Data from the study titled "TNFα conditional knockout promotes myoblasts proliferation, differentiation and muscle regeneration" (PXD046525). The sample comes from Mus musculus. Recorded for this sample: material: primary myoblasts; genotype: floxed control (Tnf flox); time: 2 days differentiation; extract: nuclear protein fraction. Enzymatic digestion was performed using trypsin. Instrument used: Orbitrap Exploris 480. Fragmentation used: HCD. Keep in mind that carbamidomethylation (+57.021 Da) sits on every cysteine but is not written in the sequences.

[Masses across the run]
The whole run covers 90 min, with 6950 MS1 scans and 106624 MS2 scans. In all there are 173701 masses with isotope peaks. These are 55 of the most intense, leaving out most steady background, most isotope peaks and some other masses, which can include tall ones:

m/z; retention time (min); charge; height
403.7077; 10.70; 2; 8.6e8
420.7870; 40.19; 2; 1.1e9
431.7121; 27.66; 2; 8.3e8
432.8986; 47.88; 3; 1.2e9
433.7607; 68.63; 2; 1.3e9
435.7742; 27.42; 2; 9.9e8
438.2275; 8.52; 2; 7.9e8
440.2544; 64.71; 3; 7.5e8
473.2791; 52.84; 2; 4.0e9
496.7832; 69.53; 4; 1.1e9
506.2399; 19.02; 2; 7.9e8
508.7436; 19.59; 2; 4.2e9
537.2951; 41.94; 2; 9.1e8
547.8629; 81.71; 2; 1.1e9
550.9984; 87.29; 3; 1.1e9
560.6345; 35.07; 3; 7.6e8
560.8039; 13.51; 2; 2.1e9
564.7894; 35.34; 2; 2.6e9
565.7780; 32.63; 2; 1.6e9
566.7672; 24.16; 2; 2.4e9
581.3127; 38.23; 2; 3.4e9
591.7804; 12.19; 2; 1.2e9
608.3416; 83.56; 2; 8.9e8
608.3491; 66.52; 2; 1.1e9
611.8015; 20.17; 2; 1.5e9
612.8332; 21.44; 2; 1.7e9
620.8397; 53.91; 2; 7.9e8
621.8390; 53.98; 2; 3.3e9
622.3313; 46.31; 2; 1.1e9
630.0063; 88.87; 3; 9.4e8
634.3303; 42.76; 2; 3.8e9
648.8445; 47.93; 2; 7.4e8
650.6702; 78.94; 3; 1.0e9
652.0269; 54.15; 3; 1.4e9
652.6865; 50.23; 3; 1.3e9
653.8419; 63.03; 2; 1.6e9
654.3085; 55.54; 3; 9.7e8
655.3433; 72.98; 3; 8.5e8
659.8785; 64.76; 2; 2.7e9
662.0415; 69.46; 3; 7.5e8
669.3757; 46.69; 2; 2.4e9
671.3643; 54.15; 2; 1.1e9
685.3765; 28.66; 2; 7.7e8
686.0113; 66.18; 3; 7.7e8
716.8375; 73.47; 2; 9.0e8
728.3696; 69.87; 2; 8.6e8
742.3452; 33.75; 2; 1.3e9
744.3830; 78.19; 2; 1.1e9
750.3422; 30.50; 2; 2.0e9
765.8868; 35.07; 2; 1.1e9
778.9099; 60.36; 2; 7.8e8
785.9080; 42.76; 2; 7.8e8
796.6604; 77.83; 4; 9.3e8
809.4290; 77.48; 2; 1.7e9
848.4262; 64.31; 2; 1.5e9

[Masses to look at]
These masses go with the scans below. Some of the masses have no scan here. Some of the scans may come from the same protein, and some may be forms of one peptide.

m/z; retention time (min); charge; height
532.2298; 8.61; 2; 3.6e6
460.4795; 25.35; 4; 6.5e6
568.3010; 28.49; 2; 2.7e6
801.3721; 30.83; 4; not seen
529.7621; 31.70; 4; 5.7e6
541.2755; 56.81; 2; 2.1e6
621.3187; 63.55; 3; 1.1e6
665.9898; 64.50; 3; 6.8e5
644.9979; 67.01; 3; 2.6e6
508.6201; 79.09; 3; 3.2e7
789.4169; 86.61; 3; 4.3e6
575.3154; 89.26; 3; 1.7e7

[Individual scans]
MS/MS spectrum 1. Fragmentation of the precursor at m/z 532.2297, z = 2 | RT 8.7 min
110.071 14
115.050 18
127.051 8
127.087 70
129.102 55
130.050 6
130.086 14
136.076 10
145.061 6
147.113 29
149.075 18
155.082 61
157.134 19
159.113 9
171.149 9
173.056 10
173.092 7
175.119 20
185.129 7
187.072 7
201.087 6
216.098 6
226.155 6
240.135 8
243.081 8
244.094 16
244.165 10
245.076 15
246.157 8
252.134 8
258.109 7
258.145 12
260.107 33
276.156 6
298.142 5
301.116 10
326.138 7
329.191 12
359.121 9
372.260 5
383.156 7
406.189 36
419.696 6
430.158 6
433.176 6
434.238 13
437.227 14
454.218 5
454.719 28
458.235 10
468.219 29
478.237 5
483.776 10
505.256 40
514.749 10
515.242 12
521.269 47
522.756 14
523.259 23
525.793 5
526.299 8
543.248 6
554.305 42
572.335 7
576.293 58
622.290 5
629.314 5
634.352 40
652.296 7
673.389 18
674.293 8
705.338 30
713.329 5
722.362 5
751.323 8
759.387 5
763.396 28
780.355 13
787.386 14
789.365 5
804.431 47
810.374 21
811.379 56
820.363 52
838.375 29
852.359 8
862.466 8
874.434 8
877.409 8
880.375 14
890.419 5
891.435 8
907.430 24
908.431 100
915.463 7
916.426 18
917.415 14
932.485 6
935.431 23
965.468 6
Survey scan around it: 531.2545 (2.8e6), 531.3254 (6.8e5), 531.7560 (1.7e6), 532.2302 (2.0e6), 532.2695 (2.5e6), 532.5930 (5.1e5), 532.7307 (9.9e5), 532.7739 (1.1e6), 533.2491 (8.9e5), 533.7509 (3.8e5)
Ranking:
- GGEDEAVCAR | firm, 99%
Peak assignments: y1 (175.119), y2 (246.157), y3 (406.189), y4 (505.256), y5 (576.293), y6 (705.338), y7 (820.363), b2 (115.050), b3 (244.094), b4 (359.121), a3 (216.098)
Likely interfering peptide: GDQELSSTAR/2 at m/z 532.25, with b2 (173.056), b3 (301.116), b4 (430.158), y4 (434.238), y5 (521.269), y6 (634.352), y7 (763.396)

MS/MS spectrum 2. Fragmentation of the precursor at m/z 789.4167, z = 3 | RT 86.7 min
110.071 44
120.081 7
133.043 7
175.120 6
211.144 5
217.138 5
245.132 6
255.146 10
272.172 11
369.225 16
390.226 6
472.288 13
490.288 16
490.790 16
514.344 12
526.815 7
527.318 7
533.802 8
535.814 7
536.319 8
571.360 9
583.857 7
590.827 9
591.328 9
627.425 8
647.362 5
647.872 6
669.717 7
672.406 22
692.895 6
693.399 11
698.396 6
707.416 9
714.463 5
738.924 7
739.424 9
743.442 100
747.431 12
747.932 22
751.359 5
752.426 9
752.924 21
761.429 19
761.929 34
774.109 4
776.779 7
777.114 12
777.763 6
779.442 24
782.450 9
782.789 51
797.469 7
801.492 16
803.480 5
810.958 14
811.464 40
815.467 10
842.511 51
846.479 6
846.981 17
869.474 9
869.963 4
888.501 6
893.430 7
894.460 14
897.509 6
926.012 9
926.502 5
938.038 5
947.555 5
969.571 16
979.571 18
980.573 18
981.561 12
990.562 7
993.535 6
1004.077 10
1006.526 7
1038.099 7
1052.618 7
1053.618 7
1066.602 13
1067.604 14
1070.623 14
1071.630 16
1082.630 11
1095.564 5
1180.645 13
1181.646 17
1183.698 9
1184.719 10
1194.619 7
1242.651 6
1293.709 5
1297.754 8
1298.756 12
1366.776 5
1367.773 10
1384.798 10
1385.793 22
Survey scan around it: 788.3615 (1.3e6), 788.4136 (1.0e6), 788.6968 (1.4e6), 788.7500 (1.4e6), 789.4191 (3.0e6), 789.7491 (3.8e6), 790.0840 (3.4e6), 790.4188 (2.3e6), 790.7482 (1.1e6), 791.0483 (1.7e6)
Ranking:
- VPPPLPDVPGICMVDPEALPPR | good, 90%
Peak assignments: y1 (175.120), y2 (272.172), y3 (369.225), y7 (779.442), y7^2 (390.226), y8 (894.460), y9 (993.535), b8 (815.467), b11 (1082.630), b12 (1242.651), y2-NH3 (255.146), y5-NH3 (536.319), y7-H2O (761.429), b7-H2O (698.396), b8-H2O (797.469), C(cam) immonium (133.043)

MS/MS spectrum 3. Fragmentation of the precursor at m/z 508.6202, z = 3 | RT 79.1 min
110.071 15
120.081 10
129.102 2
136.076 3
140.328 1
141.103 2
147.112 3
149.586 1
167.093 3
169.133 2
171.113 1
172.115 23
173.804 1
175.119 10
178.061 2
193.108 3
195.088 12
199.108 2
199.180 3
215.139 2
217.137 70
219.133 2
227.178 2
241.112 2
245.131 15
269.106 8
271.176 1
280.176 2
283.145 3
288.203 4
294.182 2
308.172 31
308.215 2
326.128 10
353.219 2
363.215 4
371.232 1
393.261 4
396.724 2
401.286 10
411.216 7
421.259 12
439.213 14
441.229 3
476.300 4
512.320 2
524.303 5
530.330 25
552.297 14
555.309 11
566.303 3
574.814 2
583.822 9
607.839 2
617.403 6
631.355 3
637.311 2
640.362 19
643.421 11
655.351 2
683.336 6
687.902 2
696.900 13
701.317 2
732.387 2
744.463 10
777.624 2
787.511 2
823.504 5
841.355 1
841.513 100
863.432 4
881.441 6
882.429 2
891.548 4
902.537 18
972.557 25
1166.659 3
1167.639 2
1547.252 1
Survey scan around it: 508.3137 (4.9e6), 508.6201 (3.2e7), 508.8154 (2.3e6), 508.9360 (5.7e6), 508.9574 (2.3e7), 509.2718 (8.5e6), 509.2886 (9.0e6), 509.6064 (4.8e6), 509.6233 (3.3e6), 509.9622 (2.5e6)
Ranking:
- MLLGHMPTIELLR | firm, 99%
Peak assignments: y1 (175.119), y2 (288.203), y3 (401.286), y4 (530.330), y5 (643.421), y6 (744.463), y7 (841.513), y7^2 (421.259), y8 (972.557), y9^2 (555.309), y10^2 (583.822), y11^2 (640.362), y12^2 (696.900), b2 (245.131), b5 (552.297), b6 (683.336), b8 (881.441), y2-NH3 (271.176), y4-H2O (512.320), y7-H2O (823.504), y10-H2O^2 (574.814), y11-H2O^2 (631.355), y12-H2O^2 (687.902), b8-H2O (863.432), a2 (217.137), a5 (524.303), internal GH-CO (167.093), internal LG (171.113), internal GH (195.088), internal PT (199.108), internal LL-CO (199.180), internal TI (215.139), internal LL (227.178), internal HM-CO (241.112), internal HM (269.106), internal LGH (308.172), internal GHM (326.128), internal LGHM (439.213), H immonium (110.071)

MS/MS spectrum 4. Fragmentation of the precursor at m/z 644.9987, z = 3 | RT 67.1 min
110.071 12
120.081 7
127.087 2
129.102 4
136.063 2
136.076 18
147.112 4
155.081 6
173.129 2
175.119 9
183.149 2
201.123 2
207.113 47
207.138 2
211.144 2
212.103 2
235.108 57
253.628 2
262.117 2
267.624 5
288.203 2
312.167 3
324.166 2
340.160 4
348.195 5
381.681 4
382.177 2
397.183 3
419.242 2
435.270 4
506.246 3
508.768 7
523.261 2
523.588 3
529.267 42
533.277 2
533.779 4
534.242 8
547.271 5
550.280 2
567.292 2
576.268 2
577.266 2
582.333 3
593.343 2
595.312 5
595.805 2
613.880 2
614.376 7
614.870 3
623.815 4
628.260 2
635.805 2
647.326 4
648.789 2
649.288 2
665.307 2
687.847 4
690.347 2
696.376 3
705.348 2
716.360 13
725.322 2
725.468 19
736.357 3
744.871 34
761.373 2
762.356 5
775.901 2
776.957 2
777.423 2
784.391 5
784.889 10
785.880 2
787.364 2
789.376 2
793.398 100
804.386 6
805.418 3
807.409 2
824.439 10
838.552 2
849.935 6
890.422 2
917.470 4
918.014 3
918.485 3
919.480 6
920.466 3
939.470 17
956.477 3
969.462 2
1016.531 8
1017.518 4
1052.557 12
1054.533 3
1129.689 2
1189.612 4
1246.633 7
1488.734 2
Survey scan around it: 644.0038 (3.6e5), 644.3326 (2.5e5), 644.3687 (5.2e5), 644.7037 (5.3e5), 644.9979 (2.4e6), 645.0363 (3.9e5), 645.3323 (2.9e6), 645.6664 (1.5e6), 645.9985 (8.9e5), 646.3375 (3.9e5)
Ranking:
- AYLPGGGAGHLDQNFFLR | firm, 99%
Peak assignments: y1 (175.119), y2 (288.203), y3 (435.270), y4 (582.333), y5 (696.376), y6 (824.439), y7 (939.470), y8 (1052.557), y9 (1189.612), y9^2 (595.312), y10 (1246.633), y10^2 (623.815), y12^2 (687.847), y13^2 (716.360), y14 (1488.734), y14^2 (744.871), y15^2 (793.398), y15^3 (529.267), y16^2 (849.935), b2 (235.108), b3 (348.195), y6-NH3 (807.409), y14-NH3^2 (736.357), y15-H2O^2 (784.391), y15-NH3^2 (784.889), a2 (207.113), internal PG-CO (127.087), internal PG (155.081), internal LP-CO (183.149), internal LP (211.144), internal PGG (212.103), internal NF (262.117), internal PGGGA (340.160), internal PGGGAG (397.183), H immonium (110.071), F immonium (120.081), Y immonium (136.076)

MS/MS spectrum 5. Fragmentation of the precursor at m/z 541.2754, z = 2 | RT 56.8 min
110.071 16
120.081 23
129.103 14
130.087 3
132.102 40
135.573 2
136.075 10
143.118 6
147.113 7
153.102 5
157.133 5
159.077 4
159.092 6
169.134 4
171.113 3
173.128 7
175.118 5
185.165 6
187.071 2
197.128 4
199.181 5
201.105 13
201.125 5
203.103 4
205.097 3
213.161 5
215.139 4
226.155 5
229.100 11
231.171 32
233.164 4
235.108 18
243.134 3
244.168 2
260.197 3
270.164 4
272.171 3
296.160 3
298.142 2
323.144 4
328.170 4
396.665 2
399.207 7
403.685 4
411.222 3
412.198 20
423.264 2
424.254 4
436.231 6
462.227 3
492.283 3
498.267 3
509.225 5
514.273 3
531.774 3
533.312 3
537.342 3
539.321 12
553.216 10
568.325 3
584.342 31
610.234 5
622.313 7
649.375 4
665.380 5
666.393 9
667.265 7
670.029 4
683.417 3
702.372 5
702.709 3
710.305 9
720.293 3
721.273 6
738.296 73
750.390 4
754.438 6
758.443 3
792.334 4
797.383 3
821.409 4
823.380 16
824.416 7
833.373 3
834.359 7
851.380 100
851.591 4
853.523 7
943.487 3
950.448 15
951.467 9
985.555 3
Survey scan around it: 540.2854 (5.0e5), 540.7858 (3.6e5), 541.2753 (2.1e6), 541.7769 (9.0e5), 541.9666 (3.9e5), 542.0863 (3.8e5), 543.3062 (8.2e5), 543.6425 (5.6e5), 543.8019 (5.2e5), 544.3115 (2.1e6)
Ranking:
- NDWHGGAIVL | firm, 99%
Peak assignments: y1 (132.102), y2 (231.171), y7 (666.393), b4 (553.216), b5 (610.234), b6 (667.265), b7 (738.296), b8 (851.380), b9 (950.448), y2-H2O (213.161), b7-NH3 (721.273), b8-H2O (833.373), b8-NH3 (834.359), a7 (710.305), a8 (823.380), H immonium (110.071), W immonium (159.092)

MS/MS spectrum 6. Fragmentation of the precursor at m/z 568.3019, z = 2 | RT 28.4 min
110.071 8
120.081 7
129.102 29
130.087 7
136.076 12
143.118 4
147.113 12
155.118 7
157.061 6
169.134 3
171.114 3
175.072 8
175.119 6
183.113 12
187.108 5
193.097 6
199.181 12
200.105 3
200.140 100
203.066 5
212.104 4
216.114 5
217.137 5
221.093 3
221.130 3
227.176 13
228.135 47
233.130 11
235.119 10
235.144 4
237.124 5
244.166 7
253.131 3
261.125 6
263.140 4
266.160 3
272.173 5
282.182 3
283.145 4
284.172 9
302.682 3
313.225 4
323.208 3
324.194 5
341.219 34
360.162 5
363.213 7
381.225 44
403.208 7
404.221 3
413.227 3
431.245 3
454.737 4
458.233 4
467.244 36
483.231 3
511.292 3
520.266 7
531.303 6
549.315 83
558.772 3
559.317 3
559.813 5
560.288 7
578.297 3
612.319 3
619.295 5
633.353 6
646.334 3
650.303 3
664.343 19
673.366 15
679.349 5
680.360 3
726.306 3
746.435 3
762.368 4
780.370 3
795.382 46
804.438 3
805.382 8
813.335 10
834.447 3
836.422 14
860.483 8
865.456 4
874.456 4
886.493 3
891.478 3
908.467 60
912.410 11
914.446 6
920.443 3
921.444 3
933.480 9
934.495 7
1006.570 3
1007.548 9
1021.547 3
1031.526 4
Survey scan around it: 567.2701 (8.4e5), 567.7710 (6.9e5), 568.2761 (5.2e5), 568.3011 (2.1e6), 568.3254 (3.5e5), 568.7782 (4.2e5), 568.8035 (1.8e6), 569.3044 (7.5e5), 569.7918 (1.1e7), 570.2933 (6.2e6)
Ranking:
- NLLMDPAPHK | firm, 99%
Peak assignments: y1 (147.113), y2 (284.172), y3 (381.225), y5 (549.315), y6 (664.343), y7 (795.382), y8 (908.467), y8^2 (454.737), y9 (1021.547), b2 (228.135), b3 (341.219), y1-H2O (129.102), y1-NH3 (130.087), y2-H2O (266.160), y3-H2O (363.213), y6-H2O (646.334), b3-H2O (323.208), b3-NH3 (324.194), a2 (200.140), a3 (313.225), internal LL-CO (199.181), internal LL (227.176), internal PH (235.119), internal PAPH (403.208), H immonium (110.071)

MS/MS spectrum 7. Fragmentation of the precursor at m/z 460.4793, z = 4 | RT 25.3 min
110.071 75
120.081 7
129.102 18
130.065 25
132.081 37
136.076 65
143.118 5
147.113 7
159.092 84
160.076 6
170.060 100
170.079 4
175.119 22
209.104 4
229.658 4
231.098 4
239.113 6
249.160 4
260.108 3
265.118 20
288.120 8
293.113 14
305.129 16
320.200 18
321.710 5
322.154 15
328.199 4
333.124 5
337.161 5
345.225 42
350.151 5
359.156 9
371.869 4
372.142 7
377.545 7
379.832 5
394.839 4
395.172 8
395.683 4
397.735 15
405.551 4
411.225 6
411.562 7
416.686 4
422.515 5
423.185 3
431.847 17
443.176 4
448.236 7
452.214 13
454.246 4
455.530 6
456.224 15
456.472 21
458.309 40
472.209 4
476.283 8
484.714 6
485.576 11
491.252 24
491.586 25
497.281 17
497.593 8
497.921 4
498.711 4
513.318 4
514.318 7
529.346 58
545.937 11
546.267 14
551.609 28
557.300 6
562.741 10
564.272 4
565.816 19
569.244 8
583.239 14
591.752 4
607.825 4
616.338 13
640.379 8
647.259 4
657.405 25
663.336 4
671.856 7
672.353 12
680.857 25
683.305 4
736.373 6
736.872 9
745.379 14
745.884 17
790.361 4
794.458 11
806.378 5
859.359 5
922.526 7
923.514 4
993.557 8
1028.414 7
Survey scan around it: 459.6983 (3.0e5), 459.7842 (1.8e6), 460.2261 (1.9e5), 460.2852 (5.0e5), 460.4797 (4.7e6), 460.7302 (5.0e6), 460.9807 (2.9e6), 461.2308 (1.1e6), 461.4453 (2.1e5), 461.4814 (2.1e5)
Ranking:
- WYEETHAQHQALGIR | firm, 99%
Peak assignments: y1 (175.119), y3 (345.225), y4 (458.309), y4^2 (229.658), y5 (529.346), y6 (657.405), y7 (794.458), y7^2 (397.735), y8 (922.526), y9 (993.557), y9^2 (497.281), y10^2 (565.816), y10^3 (377.545), y11^2 (616.338), y11^3 (411.225), y12^2 (680.857), y12^3 (454.246), y13^2 (745.379), y14^3 (551.609), b2 (350.151), b9^2 (591.752), b9^3 (394.839), y3-NH3 (328.199), y6-NH3 (640.379), y10-NH3^2 (557.300), y11-NH3^2 (607.825), y12-H2O^2 (671.856), y12-NH3^2 (672.353), y13-H2O^2 (736.373), y13-NH3^2 (736.872), b8-NH3 (1028.414), b9-NH3^2 (583.239), b10-NH3^2 (647.259), a2 (322.154), precursor-NH3^4 (456.224), internal HA (209.104), internal ET (231.098), internal TH (239.113), internal YE-CO (265.118), internal YE (293.113), internal HAQ (337.161), H immonium (110.071), Y immonium (136.076), W immonium (159.092), y11^3 isotope (411.562), precursor-NH3^4 isotope (456.472), y13^2 isotope (745.884)

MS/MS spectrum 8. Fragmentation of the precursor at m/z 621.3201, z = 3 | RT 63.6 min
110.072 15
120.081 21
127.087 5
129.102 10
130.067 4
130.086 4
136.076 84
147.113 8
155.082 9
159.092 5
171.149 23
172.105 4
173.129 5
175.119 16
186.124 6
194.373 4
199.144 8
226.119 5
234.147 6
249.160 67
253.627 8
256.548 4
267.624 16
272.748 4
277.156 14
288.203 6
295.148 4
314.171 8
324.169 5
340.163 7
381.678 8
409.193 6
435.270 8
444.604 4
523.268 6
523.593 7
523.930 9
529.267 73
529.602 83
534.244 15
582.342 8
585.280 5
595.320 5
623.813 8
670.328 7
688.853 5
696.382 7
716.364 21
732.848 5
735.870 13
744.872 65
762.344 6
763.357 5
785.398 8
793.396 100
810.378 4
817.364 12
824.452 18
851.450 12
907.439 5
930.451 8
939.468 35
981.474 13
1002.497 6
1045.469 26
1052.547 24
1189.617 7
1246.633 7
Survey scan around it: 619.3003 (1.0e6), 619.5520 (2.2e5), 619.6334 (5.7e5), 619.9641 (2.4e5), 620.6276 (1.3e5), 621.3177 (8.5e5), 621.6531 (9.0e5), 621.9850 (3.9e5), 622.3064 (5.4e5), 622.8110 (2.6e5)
Against scan 4, this peptide measures about 71.04 Da lighter. Shared peaks include that scan's y9, y9^2, y10, y10^2, y13^2, y14^2, y15^2 and y15^3. Moved by the same mass: scan 4's b3 to 277.156 (b2 here).
Ranking:
- YLPGGGAGHLDQNFFLR | firm, 99%
Peak assignments: y1 (175.119), y2 (288.203), y3 (435.270), y4 (582.342), y5 (696.382), y6 (824.452), y7 (939.468), y8 (1052.547), y9 (1189.617), y9^2 (595.320), y10 (1246.633), y10^2 (623.813), y13^2 (716.364), y14^2 (744.872), y15^2 (793.396), y15^3 (529.267), b2 (277.156), b9 (810.378), y14-H2O^2 (735.870), a2 (249.160), internal PG-CO (127.087), internal PG (155.082), internal PGGGA (340.163), H immonium (110.072), F immonium (120.081), Y immonium (136.076), y15^3 isotope (529.602)

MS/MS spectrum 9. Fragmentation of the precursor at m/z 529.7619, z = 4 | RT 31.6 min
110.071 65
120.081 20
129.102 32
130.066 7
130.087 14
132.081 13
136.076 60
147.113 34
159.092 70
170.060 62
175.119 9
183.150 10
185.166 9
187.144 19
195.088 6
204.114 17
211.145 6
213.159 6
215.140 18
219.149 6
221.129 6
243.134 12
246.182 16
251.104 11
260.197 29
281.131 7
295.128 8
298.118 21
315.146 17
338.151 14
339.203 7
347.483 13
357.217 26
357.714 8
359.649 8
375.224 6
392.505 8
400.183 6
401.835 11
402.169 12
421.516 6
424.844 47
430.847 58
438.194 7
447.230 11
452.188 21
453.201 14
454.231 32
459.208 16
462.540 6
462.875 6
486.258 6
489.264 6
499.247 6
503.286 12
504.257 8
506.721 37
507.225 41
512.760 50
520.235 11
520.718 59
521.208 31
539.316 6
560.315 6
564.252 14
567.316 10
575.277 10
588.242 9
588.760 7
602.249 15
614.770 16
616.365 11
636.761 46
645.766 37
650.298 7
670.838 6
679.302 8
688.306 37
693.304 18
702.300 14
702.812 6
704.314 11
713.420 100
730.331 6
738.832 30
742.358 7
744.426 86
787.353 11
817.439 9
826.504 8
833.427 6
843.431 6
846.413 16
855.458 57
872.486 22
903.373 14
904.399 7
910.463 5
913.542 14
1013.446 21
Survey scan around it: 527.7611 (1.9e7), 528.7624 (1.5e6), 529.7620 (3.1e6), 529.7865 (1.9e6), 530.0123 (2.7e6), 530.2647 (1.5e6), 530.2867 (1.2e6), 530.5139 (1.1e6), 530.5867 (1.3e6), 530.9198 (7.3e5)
Ranking:
- HGEQHEGQHYSIPLQDLK | firm, 99%
Peak assignments: y1 (147.113), y2 (260.197), y3 (375.224), y4 (503.286), y5 (616.365), y6 (713.420), y6^2 (357.217), y7 (826.504), y8 (913.542), b2 (195.088), b4 (452.188), b5^2 (295.128), b6^2 (359.649), b8 (903.373), b9^2 (520.718), b9^3 (347.483), b10^2 (602.249), b10^3 (401.835), b11^2 (645.766), b11^3 (430.847), y1-H2O (129.102), y1-NH3 (130.087), y4-NH3 (486.258), b11-H2O^2 (636.761), b12-H2O^2 (693.304), internal PLQ (339.203), internal PLQD (454.231), internal PLQDL (567.316), H immonium (110.071), Y immonium (136.076), b10^3 isotope (402.169)

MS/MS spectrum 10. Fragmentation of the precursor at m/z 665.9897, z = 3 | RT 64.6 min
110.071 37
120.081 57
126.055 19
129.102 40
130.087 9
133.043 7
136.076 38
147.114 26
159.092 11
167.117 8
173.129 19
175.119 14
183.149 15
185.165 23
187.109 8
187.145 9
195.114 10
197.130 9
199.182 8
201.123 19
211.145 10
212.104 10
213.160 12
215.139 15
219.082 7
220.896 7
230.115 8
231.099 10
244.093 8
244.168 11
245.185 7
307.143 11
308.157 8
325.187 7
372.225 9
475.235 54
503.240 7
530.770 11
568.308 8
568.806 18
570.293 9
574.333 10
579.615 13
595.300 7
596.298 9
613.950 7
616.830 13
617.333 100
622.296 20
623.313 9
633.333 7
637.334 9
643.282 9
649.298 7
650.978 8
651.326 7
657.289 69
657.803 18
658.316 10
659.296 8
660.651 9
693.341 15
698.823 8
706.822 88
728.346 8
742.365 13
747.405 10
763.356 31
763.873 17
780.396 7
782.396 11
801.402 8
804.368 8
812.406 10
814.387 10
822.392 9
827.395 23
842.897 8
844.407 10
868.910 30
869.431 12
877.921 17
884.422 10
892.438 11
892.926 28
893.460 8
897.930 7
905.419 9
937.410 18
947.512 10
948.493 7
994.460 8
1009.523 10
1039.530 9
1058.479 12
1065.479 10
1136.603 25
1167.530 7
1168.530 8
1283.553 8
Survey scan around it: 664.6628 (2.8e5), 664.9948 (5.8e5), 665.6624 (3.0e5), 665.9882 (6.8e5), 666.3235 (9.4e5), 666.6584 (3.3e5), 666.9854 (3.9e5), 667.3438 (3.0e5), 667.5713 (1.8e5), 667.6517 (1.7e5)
Ranking:
- VLGSGSLVSMQDEAFPACK | firm, 99%
Peak assignments: y1 (147.114), y2 (307.143), y4 (475.235), y5 (622.296), y6 (693.341), y7 (822.392), y8 (937.410), y9 (1065.479), y11 (1283.553), b2 (213.160), y1-H2O (129.102), y1-NH3 (130.087), y7-H2O (804.368), a2 (185.165), F immonium (120.081), C(cam) immonium (133.043)

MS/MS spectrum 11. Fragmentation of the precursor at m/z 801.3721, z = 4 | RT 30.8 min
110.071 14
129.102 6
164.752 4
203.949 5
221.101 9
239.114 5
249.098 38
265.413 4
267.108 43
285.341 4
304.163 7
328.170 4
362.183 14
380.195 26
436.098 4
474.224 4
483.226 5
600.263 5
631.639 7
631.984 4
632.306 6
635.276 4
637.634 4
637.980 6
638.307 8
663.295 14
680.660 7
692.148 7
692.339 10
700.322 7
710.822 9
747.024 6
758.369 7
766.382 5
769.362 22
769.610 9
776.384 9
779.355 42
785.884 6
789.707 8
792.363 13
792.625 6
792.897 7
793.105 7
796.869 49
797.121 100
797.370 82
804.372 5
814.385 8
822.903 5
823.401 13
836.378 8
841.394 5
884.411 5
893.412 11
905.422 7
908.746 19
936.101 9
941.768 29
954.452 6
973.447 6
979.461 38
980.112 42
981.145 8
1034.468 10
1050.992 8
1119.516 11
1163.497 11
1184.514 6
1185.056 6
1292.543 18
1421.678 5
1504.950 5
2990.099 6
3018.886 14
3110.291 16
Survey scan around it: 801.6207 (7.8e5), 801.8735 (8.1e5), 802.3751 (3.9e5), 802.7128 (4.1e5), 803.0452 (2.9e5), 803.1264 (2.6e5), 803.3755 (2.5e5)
Ranking:
- EHIVGYHEHDSLLDHKEEEELTEEER | firm, 99%
Peak assignments: y2 (304.163), y5 (663.295), y6 (776.384), y7 (905.422), y8 (1034.468), y9 (1163.497), y10 (1292.543), y11^2 (710.822), y11^3 (474.224), y12^2 (779.355), y14^2 (893.412), y17^2 (1050.992), y18^2 (1119.516), y22^3 (908.746), y23^3 (941.768), y24^3 (979.461), b2 (267.108), b3 (380.195), b8^2 (483.226), b16^3 (637.634), b17^3 (680.660), y6-H2O (758.369), y14-H2O^2 (884.411), b2-H2O (249.098), b3-H2O (362.183), b10-H2O^2 (600.263), b12-H2O^2 (700.322), b14-H2O^2 (814.385), a2 (239.114), precursor-H2O^4 (796.869), precursor-NH3^4 (797.121), H immonium (110.071), precursor-NH3^4 isotope (797.370)

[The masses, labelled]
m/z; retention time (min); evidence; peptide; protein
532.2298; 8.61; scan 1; GGEDEAVCAR; Map1s
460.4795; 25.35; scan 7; WYEETHAQHQALGIR; Map1s
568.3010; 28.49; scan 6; NLLMDPAPHK; Map1s
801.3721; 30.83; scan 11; EHIVGYHEHDSLLDHKEEEELTEEER; Atrx
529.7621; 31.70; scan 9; HGEQHEGQHYSIPLQDLK; Dap3
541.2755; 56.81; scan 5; NDWHGGAIVL; Dap3
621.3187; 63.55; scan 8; YLPGGGAGHLDQNFFLR; Map1s
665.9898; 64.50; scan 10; VLGSGSLVSMQDEAFPACK; Map1s
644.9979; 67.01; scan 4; AYLPGGGAGHLDQNFFLR; Map1s
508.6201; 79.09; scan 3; MLLGHMPTIELLR; Pcid2
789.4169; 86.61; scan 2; VPPPLPDVPGICMVDPEALPPR; Map1s
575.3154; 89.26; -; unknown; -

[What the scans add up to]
- Scans 1, 2, 4, 6, 7, 8 and 10: 7 peptides of Microtubule-associated protein 1S (Map1s, Q8C052). These scans cover residues 107-116, 343-352, 743-764, 867-884 and 937-970 of its 973 residues.
- Scans 5 and 9: 2 peptides of Small ribosomal subunit protein mS29 (Dap3, Q9ER88). These scans cover residues 52-69 and 292-301 of its 391 residues.